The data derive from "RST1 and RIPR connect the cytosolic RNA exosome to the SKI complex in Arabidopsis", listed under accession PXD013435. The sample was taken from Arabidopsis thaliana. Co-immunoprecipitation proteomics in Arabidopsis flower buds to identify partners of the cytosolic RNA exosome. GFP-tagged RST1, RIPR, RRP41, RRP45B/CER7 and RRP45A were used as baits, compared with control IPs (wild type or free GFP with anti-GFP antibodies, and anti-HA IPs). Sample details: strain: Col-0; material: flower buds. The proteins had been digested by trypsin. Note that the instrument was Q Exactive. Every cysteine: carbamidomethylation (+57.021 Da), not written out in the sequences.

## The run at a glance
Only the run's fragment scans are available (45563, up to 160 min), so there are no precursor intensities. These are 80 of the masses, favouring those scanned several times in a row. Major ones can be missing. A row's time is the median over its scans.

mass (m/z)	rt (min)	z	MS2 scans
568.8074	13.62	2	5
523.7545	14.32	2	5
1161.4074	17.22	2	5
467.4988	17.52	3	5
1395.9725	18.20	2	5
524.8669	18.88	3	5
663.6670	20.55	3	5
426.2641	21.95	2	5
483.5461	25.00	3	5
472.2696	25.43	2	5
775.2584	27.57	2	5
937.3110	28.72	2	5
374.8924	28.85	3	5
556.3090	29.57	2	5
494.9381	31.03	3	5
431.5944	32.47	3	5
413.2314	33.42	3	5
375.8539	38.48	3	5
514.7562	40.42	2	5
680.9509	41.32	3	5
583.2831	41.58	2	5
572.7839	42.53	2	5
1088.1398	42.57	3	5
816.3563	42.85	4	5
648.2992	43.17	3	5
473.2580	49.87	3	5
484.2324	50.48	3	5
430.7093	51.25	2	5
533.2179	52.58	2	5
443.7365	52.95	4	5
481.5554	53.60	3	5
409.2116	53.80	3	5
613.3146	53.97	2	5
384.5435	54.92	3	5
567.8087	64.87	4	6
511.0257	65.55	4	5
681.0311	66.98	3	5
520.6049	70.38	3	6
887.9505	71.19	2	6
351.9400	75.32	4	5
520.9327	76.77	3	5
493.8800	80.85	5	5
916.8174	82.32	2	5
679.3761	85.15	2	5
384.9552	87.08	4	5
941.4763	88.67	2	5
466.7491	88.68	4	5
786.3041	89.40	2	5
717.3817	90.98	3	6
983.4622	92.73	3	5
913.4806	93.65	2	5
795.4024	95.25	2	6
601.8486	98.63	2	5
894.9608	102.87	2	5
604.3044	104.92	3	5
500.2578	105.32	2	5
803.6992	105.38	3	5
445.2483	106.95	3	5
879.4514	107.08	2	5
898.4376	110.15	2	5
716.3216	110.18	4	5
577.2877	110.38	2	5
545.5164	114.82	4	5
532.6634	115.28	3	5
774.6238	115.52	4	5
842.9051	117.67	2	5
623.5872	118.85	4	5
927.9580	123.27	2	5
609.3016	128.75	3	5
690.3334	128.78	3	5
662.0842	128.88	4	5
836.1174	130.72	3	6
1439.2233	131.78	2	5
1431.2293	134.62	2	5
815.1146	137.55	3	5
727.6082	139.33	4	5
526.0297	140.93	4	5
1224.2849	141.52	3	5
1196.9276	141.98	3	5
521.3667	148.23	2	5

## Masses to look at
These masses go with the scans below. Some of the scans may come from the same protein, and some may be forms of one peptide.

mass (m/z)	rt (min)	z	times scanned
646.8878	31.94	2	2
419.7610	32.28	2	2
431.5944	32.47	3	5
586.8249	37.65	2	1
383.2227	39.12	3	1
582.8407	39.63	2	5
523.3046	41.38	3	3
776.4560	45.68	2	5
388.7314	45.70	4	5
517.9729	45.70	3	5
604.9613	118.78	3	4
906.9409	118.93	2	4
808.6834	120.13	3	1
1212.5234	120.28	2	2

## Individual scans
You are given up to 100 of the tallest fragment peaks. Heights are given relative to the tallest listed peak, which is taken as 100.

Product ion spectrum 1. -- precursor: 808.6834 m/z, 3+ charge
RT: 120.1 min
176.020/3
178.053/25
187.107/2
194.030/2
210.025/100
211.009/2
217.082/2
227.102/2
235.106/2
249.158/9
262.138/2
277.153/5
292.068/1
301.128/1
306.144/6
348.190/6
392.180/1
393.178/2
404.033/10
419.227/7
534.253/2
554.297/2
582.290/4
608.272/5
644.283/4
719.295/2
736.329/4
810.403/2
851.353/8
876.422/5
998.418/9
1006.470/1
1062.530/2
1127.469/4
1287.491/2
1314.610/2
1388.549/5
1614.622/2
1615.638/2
Marked peaks:
* 262.138 = y2 +DK
* 393.178 = y3 +M
* 608.272 = y5 +SQ
* 736.329 = y6 +Q
* 851.353 = y7 +D
* 998.418 = y8 +F
* 1127.469 = y9 +E
* 1287.491 = y10 +C
* 1388.549 = y11 +T
* 1614.622 = y13 +PE
* 277.153 = b2 +IY
* 348.190 = b3 +A
* 419.227 = b4 +A
* 582.290 = b5 +Y
* 810.403 = b7 +ID
* 719.295 = y6-NH3
* 249.158 = a2
* 554.297 = a5
* 306.144 = internal YAA
* 392.180 = internal YID
* 1615.638 = y13 13C
Match: IYAAYIDPETCEFDQSQMDK
How sure: secure, 99%
From: NAD(P)H-quinone oxidoreductase subunit M, chloroplastic (ndhM, Q2V2S7)

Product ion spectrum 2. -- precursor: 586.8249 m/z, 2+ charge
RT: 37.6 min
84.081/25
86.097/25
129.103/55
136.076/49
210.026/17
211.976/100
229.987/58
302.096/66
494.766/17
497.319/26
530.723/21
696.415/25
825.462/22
Marked peaks:
* 497.319 = y4
* 696.415 = y6 +AQ
* 825.462 = y7 +E
* 494.766 = y8++ +Y
* 129.103 = y1-H2O
* 84.081 = imm. K-NH3
* 86.097 = imm. L/I
* 136.076 = imm. Y
Match: LAYEAQPRPK
How sure: probable, 90%
From: Regulator of chromosome condensation (RCC1) family protein (At1g19880, F4HQZ1)

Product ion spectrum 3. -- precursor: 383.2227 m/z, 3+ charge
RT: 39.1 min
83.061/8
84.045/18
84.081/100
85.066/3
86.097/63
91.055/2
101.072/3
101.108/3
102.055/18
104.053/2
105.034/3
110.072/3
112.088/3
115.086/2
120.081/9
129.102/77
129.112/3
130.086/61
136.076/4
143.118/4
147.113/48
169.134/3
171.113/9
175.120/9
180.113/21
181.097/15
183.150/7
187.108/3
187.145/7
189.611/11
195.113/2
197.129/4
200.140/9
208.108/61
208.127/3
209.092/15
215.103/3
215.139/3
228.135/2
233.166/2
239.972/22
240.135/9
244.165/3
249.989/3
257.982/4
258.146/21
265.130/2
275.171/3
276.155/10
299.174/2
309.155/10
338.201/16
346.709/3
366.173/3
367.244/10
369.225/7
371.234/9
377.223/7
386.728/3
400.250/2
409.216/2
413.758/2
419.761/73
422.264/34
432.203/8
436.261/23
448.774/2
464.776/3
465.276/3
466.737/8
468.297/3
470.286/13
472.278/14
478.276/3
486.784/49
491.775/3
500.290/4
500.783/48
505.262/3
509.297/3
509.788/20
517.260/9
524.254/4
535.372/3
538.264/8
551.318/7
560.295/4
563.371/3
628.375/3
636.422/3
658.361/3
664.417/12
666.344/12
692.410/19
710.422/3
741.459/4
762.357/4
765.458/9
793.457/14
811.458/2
Marked peaks:
* 147.113 = y1 +K
* 276.155 = y2 +E
* 472.278 = y4 +PV
* 628.375 = y5 +R
* 741.459 = y6 +L
* 371.234 = y6++
* 419.761 = y7++ +P
* 470.286 = y8++ +T
* 209.092 = b2 +[Gln->pyro-Glu]-QP
* 129.102 = y1-H2O
* 130.086 = y1-NH3
* 258.146 = y2-H2O
* 658.361 = b6-H2O
* 84.045 = a1
* 181.097 = a2
* 377.223 = p-H2O+++
* 367.244 = internal PLR
* 468.297 = internal TPLR
* 692.410 = internal PLRPVE
* 84.081 = imm. K-NH3
* 86.097 = imm. L/I
* 101.072 = imm. Q
* 101.108 = imm. K
* 102.055 = imm. E
* 112.088 = imm. R-NH3
* 129.112 = imm. R
Match: [Gln->pyro-Glu]-QPTPLRPVEK
How sure: probable, 90%
From: NAD(P)H-quinone oxidoreductase subunit M, chloroplastic (ndhM, Q2V2S7)

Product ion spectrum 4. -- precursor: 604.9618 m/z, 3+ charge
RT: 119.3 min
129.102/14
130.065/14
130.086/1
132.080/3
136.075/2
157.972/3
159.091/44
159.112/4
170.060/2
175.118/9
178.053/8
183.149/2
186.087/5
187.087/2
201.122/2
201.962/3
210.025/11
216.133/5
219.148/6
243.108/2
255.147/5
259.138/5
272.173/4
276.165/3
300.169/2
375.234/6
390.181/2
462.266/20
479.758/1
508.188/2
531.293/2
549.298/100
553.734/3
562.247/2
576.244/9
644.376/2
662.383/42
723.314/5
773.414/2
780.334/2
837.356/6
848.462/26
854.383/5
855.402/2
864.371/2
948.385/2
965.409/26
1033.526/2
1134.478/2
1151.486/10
Marked peaks:
* 175.118 = y1 +R
* 276.165 = y2 +T
* 375.234 = y3 +V
* 462.266 = y4 +S
* 549.298 = y5 +S
* 662.383 = y6 +L
* 848.462 = y7 +W
* 1033.526 = y9 +GQ
* 216.133 = b2 +SK
* 576.244 = b6
* 723.314 = b7 +F
* 780.334 = b8 +G
* 837.356 = b9 +G
* 965.409 = b10 +Q
* 1151.486 = b11 +W
* 259.138 = y2-NH3
* 531.293 = y5-H2O
* 644.376 = y6-H2O
* 479.758 = y8-H2O++
* 255.147 = b3-H2O
* 948.385 = b10-NH3
* 1134.478 = b11-NH3
* 186.087 = internal GQ
* 201.122 = internal LS
* 243.108 = internal GGQ
* 272.173 = internal WL-CO
* 300.169 = internal WL
* 159.091 = imm. W
Match: SKGMGDFGGQWLSSVTR
How sure: secure, 99%
From: NAD(P)H-quinone oxidoreductase subunit M, chloroplastic (ndhM, Q2V2S7)

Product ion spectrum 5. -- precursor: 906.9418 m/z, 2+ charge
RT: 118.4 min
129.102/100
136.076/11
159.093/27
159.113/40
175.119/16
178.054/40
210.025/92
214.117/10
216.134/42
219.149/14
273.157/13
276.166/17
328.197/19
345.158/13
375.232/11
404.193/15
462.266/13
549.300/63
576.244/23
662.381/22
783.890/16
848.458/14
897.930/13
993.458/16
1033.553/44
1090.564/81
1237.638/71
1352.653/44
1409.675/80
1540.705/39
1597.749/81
The same neutral mass as scan 4, at another charge. Recurring here: that scan's b6, y1, y2, y3, y4, y5, y6 and y7.
Marked peaks:
* 175.119 = y1 +R
* 276.166 = y2 +T
* 375.232 = y3 +V
* 462.266 = y4 +S
* 549.300 = y5 +S
* 662.381 = y6 +L
* 848.458 = y7 +W
* 1033.553 = y9 +GQ
* 1090.564 = y10 +G
* 1237.638 = y11 +F
* 1352.653 = y12 +D
* 1409.675 = y13 +G
* 1540.705 = y14 +M
* 1597.749 = y15 +G
* 216.134 = b2 +SK
* 273.157 = b3 +G
* 404.193 = b4 +M
* 576.244 = b6 +GD
* 897.930 = p-H2O++
* 159.093 = imm. W
Match: SKGMGDFGGQWLSSVTR
How sure: secure, 99%
From: NAD(P)H-quinone oxidoreductase subunit M, chloroplastic (ndhM, Q2V2S7)

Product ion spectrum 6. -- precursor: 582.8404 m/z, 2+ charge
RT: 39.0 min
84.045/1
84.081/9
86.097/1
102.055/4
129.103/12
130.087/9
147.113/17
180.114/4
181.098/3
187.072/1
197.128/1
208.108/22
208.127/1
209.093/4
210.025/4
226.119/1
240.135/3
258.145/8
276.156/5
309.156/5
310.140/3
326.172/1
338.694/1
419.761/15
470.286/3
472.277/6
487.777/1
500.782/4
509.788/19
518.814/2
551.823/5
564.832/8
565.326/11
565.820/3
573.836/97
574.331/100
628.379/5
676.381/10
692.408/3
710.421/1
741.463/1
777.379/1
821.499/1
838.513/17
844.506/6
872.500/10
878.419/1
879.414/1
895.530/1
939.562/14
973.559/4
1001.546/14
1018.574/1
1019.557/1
Compared with scan 3, the neutral mass is about 17.02 Da heavier. The peaks in common include scan 3's y1, y2, y4, y5, y6, y7++ and y8++. Shifted by that mass: scan 3's b2 to 226.119.
Marked peaks:
* 147.113 = y1 +K
* 276.156 = y2 +E
* 472.277 = y4 +PV
* 628.379 = y5 +R
* 741.463 = y6 +L
* 838.513 = y7 +P
* 419.761 = y7++
* 939.562 = y8 +T
* 470.286 = y8++
* 518.814 = y9++ +P
* 226.119 = b2 +QP
* 1018.574 = b9
* 509.788 = b9++
* 129.103 = y1-H2O
* 130.087 = y1-NH3
* 258.145 = y2-H2O
* 208.108 = b2-H2O
* 209.093 = b2-NH3
* 309.156 = b3-H2O
* 310.140 = b3-NH3
* 676.381 = b6-NH3
* 338.694 = b6-NH3++
* 872.500 = b8-NH3
* 1001.546 = b9-NH3
* 500.782 = b9-H2O++
* 573.836 = p-H2O++
* 574.331 = p-NH3++
* 197.128 = internal PV
* 326.172 = internal PVE
* 692.408 = internal PLRPVE
* 84.045 = imm. E-H2O
* 84.081 = imm. K-NH3
* 86.097 = imm. L/I
* 102.055 = imm. E
Match: QPTPLRPVEK
How sure: secure, 99%
From: NAD(P)H-quinone oxidoreductase subunit M, chloroplastic (ndhM, Q2V2S7)

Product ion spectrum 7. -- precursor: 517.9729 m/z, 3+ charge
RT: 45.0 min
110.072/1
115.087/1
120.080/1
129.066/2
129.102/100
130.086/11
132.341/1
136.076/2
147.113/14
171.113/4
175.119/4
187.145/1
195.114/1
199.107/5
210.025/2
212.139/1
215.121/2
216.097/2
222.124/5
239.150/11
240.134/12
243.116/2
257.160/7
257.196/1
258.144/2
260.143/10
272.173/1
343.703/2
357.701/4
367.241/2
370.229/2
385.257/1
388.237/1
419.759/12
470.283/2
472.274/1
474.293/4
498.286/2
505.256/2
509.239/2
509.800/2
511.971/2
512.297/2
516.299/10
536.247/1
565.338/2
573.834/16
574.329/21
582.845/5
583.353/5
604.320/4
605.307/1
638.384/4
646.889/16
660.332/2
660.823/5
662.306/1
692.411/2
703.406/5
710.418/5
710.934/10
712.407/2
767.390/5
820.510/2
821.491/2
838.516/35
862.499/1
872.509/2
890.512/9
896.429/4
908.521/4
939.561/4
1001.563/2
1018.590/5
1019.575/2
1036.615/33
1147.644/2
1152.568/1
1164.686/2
Relative to scan 6, this peptide measures about 387.23 Da heavier. The peaks in common include that scan's y1, y4, y7, y7++, y8 and y8++. Moved by the same mass, divided by the ion's charge: scan 6's b9++ to 703.406 (b12++ here).
Marked peaks:
* 147.113 = y1 +K
* 472.274 = y4 +PVE
* 838.516 = y7 +PLR
* 419.759 = y7++
* 939.561 = y8 +T
* 470.283 = y8++
* 1036.615 = y9 +P
* 1164.686 = y10 +Q
* 582.845 = y10++
* 646.889 = y11++ +K
* 710.934 = y12++ +K
* 474.293 = y12+++
* 260.143 = b2 +MK
* 388.237 = b3 +K
* 516.299 = b4 +Q
* 357.701 = b6++ +PT
* 703.406 = b12++
* 129.102 = y1-H2O
* 130.086 = y1-NH3
* 258.144 = y2-H2O
* 820.510 = y7-H2O
* 821.491 = y7-NH3
* 1018.590 = y9-H2O
* 1019.575 = y9-NH3
* 509.800 = y9-H2O++
* 1147.644 = y10-NH3
* 573.834 = y10-H2O++
* 574.329 = y10-NH3++
* 638.384 = y11-NH3++
* 243.116 = b2-NH3
* 370.229 = b3-H2O
* 498.286 = b4-H2O
* 511.971 = p-H2O+++
* 512.297 = p-NH3+++
* 171.113 = internal PT-CO
* 199.107 = internal PT
* 257.160 = internal KQ
* 257.196 = internal KK
* 385.257 = internal KKQ
* 692.411 = internal PLRPVE
Match: MKKQPTPLRPVEK
How sure: secure, 99%
From: NAD(P)H-quinone oxidoreductase subunit M, chloroplastic (ndhM, Q2V2S7)

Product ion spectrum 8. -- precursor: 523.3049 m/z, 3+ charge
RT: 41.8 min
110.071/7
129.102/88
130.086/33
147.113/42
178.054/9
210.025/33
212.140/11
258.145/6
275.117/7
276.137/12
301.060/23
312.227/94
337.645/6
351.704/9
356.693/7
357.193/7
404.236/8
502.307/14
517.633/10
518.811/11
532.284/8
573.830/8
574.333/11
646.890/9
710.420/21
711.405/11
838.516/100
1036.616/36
Compared with scan 7, the neutral mass is about 16.00 Da heavier. Recurring here: that scan's y1, y7 and y9. Shifted by that mass, divided by the ion's charge: scan 7's b2 to 276.137, b3 to 404.236, b4 to 532.284, b12++ to 711.405.
Marked peaks:
* 147.113 = y1 +K
* 838.516 = y7
* 1036.616 = y9 +PT
* 518.811 = y9++
* 276.137 = b2 +M[Oxidation]K
* 404.236 = b3 +K
* 532.284 = b4 +Q
* 646.890 = b11++
* 711.405 = b12++ +E
* 129.102 = y1-H2O
* 130.086 = y1-NH3
* 258.145 = y2-H2O
* 573.830 = y10-H2O++
* 574.333 = y10-NH3++
* 212.140 = b2-CH4SO
* 356.693 = b6-H2O++
* 517.633 = p-NH3+++
Match: M[Oxidation]KKQPTPLRPVEK
How sure: secure, 99%
From: NAD(P)H-quinone oxidoreductase subunit M, chloroplastic (ndhM, Q2V2S7)

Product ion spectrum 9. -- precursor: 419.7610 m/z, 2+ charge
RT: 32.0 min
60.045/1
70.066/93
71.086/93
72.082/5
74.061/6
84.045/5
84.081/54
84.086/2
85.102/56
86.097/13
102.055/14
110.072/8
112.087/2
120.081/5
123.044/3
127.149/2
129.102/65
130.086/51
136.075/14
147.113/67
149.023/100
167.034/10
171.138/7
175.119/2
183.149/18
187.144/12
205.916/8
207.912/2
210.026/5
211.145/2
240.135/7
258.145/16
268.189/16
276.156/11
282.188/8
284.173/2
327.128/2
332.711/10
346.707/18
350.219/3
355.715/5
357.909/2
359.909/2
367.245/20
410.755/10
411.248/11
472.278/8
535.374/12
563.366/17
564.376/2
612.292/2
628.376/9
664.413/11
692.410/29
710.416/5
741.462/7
Compared with scan 6, this peptide measures about 326.16 Da lighter. The peaks in common include that scan's y1, y2, y4, y5 and y6. Moved by the same mass, divided by the ion's charge: scan 6's b9 to 692.410 (b6 here), b9++ to 346.707 (b6++ here).
Marked peaks:
* 147.113 = y1 +K
* 276.156 = y2 +E
* 472.278 = y4 +PV
* 628.376 = y5 +R
* 741.462 = y6 +L
* 211.145 = b2 +PL
* 367.245 = b3 +R
* 563.366 = b5 +PV
* 282.188 = b5++
* 692.410 = b6 +E
* 346.707 = b6++
* 129.102 = y1-H2O
* 130.086 = y1-NH3
* 258.145 = y2-H2O
* 350.219 = b3-NH3
* 183.149 = a2
* 535.374 = a5
* 664.413 = a6
* 410.755 = p-H2O++
* 411.248 = p-NH3++
* 70.066 = imm. P
* 72.082 = imm. V
* 84.045 = imm. E-H2O
* 84.081 = imm. K-NH3
* 86.097 = imm. L/I
* 102.055 = imm. E
* 112.087 = imm. R-NH3
Match: PLRPVEK
How sure: probable, 95%
From: NAD(P)H-quinone oxidoreductase subunit M, chloroplastic (ndhM, Q2V2S7)

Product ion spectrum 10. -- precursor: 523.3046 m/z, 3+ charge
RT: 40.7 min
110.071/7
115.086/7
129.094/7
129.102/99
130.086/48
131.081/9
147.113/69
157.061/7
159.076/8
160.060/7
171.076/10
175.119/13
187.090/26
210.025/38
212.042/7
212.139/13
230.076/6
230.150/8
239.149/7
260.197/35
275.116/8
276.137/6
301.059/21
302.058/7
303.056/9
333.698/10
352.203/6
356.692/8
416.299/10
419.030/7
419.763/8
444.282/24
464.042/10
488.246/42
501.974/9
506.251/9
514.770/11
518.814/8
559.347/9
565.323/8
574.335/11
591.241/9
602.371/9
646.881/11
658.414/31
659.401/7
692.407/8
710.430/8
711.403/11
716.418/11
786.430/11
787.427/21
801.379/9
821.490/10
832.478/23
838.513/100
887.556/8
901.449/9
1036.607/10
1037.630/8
The same precursor as scan 8. Recurring here: that scan's b2, b11++, b12++, y1, y7, y9 and y9++.
Marked peaks:
* 147.113 = y1 +K
* 838.513 = y7
* 419.763 = y7++
* 1036.607 = y9 +PT
* 518.814 = y9++
* 276.137 = b2 +M[Oxidation]K
* 646.881 = b11++
* 711.403 = b12++ +E
* 129.102 = y1-H2O
* 130.086 = y1-NH3
* 821.490 = y7-NH3
* 574.335 = y10-NH3++
* 212.139 = b2-CH4SO
* 356.692 = b6-H2O++
* 501.974 = p-CH4SO+++
* 692.407 = internal PLRPVE
Match: M[Oxidation]KKQPTPLRPVEK
How sure: probable, 90%
From: NAD(P)H-quinone oxidoreductase subunit M, chloroplastic (ndhM, Q2V2S7)

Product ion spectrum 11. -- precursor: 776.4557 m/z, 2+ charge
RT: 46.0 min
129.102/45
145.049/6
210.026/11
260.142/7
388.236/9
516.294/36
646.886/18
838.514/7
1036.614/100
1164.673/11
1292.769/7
The same neutral mass as scan 7, in a different charge state. Shared peaks include scan 7's b2, b3, b4, y7, y9, y10 and y11++.
Marked peaks:
* 838.514 = y7
* 1036.614 = y9 +PT
* 1164.673 = y10 +Q
* 1292.769 = y11 +K
* 646.886 = y11++
* 260.142 = b2 +MK
* 388.236 = b3 +K
* 516.294 = b4 +Q
* 129.102 = y1-H2O
Match: MKKQPTPLRPVEK
How sure: probable, 90%
From: NAD(P)H-quinone oxidoreductase subunit M, chloroplastic (ndhM, Q2V2S7)

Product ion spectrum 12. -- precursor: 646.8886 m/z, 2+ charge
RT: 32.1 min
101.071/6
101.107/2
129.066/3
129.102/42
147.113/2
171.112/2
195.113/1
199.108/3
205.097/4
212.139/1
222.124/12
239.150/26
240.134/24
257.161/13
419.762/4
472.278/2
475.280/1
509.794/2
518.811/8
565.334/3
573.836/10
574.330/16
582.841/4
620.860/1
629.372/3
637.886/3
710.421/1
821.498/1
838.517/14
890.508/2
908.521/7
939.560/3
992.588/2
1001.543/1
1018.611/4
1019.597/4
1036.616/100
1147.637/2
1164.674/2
Against scan 6, the neutral mass is about 128.10 Da heavier. The peaks in common include that scan's y1, y4, y7, y7++, y8 and y9++. Moved by the same mass, divided by the ion's charge: scan 6's b9++ to 573.836 (b10++ here).
Marked peaks:
* 147.113 = y1 +K
* 472.278 = y4 +PVE
* 838.517 = y7 +PLR
* 419.762 = y7++
* 939.560 = y8 +T
* 1036.616 = y9 +P
* 518.811 = y9++
* 1164.674 = y10 +Q
* 582.841 = y10++
* 257.161 = b2 +KQ
* 821.498 = b7
* 573.836 = b10++ +PVE
* 129.102 = y1-H2O
* 1018.611 = y9-H2O
* 1019.597 = y9-NH3
* 1147.637 = y10-NH3
* 574.330 = y10-NH3++
* 239.150 = b2-H2O
* 240.134 = b2-NH3
* 101.107 = a1
* 637.886 = p-H2O++
* 171.112 = internal PT-CO
* 199.108 = internal PT
* 101.071 = imm. Q
Match: KQPTPLRPVEK
How sure: secure, 99%
From: NAD(P)H-quinone oxidoreductase subunit M, chloroplastic (ndhM, Q2V2S7)

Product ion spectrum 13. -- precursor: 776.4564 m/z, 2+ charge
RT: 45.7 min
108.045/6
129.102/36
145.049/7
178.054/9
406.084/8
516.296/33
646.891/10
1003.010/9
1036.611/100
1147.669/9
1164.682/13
Same neutral mass as scan 7, at another charge. Recurring here: scan 7's b4, y9, y10 and y11++.
Marked peaks:
* 1036.611 = y9
* 1164.682 = y10 +Q
* 646.891 = y11++ +K
* 516.296 = b4
* 129.102 = y1-H2O
* 1147.669 = y10-NH3
Match: MKKQPTPLRPVEK
How sure: probable, 90%
From: NAD(P)H-quinone oxidoreductase subunit M, chloroplastic (ndhM, Q2V2S7)

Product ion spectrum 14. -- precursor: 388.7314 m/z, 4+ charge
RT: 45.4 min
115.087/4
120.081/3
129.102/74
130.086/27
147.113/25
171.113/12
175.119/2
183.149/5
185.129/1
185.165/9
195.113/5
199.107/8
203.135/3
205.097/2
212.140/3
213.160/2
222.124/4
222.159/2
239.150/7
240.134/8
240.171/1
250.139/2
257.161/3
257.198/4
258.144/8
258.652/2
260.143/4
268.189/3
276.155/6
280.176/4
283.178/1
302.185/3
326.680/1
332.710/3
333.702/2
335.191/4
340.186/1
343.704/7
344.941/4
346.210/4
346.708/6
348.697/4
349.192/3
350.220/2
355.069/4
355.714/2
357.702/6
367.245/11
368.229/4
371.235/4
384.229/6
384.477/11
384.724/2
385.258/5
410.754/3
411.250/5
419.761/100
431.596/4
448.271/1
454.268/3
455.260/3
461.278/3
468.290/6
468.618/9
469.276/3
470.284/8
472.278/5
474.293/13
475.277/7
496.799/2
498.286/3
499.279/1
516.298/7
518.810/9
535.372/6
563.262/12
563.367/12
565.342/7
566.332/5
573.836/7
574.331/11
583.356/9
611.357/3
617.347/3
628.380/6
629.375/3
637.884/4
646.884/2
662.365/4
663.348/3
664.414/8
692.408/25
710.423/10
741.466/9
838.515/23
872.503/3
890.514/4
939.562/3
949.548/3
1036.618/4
Same neutral mass as scan 11, at another charge. Shared peaks include that scan's b2, b4, y7, y9 and y11++.
Marked peaks:
* 147.113 = y1 +K
* 276.155 = y2 +E
* 472.278 = y4 +PV
* 628.380 = y5 +R
* 741.466 = y6 +L
* 371.235 = y6++
* 838.515 = y7 +P
* 419.761 = y7++
* 280.176 = y7+++
* 939.562 = y8 +T
* 470.284 = y8++
* 1036.618 = y9 +P
* 518.810 = y9++
* 346.210 = y9+++
* 646.884 = y11++ +KQ
* 431.596 = y11+++
* 474.293 = y12+++ +K
* 260.143 = b2 +MK
* 130.086 = b3+++ +K
* 516.298 = b4 +Q
* 258.652 = b4++
* 357.702 = b6++ +PT
* 469.276 = b12+++
* 129.102 = y1-H2O
* 258.144 = y2-H2O
* 454.268 = y4-H2O
* 611.357 = y5-NH3
* 410.754 = y7-H2O++
* 411.250 = y7-NH3++
* 461.278 = y8-H2O++
* 573.836 = y10-H2O++
* 574.331 = y10-NH3++
* 637.884 = y11-H2O++
* 498.286 = b4-H2O
* 250.139 = b4-NH3++
* 348.697 = b6-H2O++
* 349.192 = b6-NH3++
* 384.229 = p-H2O++++
* 384.477 = p-NH3++++
* 171.113 = internal PT-CO
* 199.107 = internal PT
* 257.161 = internal KQ
* 257.198 = internal KK
* 367.245 = internal PLR
* 385.258 = internal KKQ
* 455.260 = internal KQPT
* 468.290 = internal TPLR
* 563.367 = internal PLRPV
* 565.342 = internal PTPLR
* 692.408 = internal PLRPVE
* 384.724 = p-NH3++++ 13C
Match: MKKQPTPLRPVEK
How sure: secure, 99%
From: NAD(P)H-quinone oxidoreductase subunit M, chloroplastic (ndhM, Q2V2S7)

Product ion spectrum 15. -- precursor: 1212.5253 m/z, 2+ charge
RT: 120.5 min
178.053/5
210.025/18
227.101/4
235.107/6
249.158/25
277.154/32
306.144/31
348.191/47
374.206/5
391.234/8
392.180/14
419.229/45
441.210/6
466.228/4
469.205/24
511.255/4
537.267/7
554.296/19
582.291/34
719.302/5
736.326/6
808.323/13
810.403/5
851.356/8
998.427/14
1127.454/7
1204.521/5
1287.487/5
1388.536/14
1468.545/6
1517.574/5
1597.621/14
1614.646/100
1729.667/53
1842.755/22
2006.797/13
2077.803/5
The same neutral mass as scan 1, at another charge and at about the same time. Recurring here: that scan's b7, y6, y7, y8, y9, y10, y11 and y13.
Marked peaks:
* 736.326 = y6
* 851.356 = y7 +D
* 998.427 = y8 +F
* 1127.454 = y9 +E
* 1287.487 = y10 +C
* 1388.536 = y11 +T
* 1517.574 = y12 +E
* 1614.646 = y13 +P
* 1729.667 = y14 +D
* 1842.755 = y15 +I
* 277.154 = b2 +IY
* 348.191 = b3 +A
* 419.229 = b4 +A
* 582.291 = b5 +Y
* 810.403 = b7 +ID
* 719.302 = y6-NH3
* 1597.621 = y13-NH3
* 249.158 = a2
* 391.234 = a4
* 554.296 = a5
* 227.101 = internal PE
* 235.107 = internal YA
* 306.144 = internal YAA
* 392.180 = internal YID
* 469.205 = internal YAAY
Match: IYAAYIDPETCEFDQSQMDK
How sure: secure, 99%
From: NAD(P)H-quinone oxidoreductase subunit M, chloroplastic (ndhM, Q2V2S7)

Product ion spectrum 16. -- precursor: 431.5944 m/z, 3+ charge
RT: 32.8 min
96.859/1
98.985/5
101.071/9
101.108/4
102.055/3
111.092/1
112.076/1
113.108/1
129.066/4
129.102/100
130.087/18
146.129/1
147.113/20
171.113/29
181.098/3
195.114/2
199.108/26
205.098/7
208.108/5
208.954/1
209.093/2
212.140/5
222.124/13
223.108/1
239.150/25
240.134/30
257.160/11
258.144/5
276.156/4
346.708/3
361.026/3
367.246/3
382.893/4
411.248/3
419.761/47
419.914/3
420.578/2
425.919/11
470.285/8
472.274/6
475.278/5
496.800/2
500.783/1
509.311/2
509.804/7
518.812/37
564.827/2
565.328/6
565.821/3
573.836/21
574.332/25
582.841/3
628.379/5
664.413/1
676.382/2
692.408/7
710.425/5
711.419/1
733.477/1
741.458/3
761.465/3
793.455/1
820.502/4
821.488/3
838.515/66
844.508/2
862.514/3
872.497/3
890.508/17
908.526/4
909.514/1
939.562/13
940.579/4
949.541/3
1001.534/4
Same neutral mass as scan 12, at another charge. Shared peaks include scan 12's b10++, y1, y4, y7, y7++, y8, y9++ and y10++.
Marked peaks:
* 147.113 = y1 +K
* 276.156 = y2 +E
* 472.274 = y4 +PV
* 628.379 = y5 +R
* 741.458 = y6 +L
* 838.515 = y7 +P
* 419.761 = y7++
* 939.562 = y8 +T
* 470.285 = y8++
* 518.812 = y9++ +P
* 582.841 = y10++ +Q
* 257.160 = b2 +KQ
* 411.248 = b7++
* 509.311 = b9++ +PV
* 573.836 = b10++ +E
* 129.102 = y1-H2O
* 130.087 = y1-NH3
* 258.144 = y2-H2O
* 820.502 = y7-H2O
* 509.804 = y9-H2O++
* 574.332 = y10-NH3++
* 239.150 = b2-H2O
* 240.134 = b2-NH3
* 564.827 = b10-H2O++
* 565.328 = b10-NH3++
* 101.108 = a1
* 425.919 = p-NH3+++
* 171.113 = internal PT-CO
* 181.098 = internal PT-H2O
* 199.108 = internal PT
* 367.246 = internal PLR
* 692.408 = internal PLRPVE
* 101.071 = imm. Q
* 102.055 = imm. E
Match: KQPTPLRPVEK
How sure: secure, 99%
From: NAD(P)H-quinone oxidoreductase subunit M, chloroplastic (ndhM, Q2V2S7)

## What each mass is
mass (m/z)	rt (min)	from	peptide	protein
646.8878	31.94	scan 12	KQPTPLRPVEK	ndhM
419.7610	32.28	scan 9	PLRPVEK	ndhM
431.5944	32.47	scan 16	KQPTPLRPVEK	ndhM
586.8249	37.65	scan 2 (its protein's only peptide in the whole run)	LAYEAQPRPK	Regulator of chromosome condensation (RCC1) family protein (F4HQZ1) (rests on one peptide)
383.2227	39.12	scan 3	[Gln->pyro-Glu]-QPTPLRPVEK	ndhM
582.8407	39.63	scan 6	QPTPLRPVEK	ndhM
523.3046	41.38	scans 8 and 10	M[Oxidation]KKQPTPLRPVEK	ndhM
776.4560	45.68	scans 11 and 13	MKKQPTPLRPVEK	ndhM
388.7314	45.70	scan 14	MKKQPTPLRPVEK	ndhM
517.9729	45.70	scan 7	MKKQPTPLRPVEK	ndhM
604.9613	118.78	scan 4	SKGMGDFGGQWLSSVTR	ndhM
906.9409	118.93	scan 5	SKGMGDFGGQWLSSVTR	ndhM
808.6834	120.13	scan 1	IYAAYIDPETCEFDQSQMDK	ndhM
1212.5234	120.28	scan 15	IYAAYIDPETCEFDQSQMDK	ndhM

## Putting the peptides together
- Scans 1, 3, 4, 5, 6, 7, 8, 9, 10, 11, 12, 13, 14, 15 and 16: 6 peptides of NAD(P)H-quinone oxidoreductase subunit M, chloroplastic (ndhM, Q2V2S7). These scans cover residues 61-73, 79-95 and 99-118 of its 217 residues.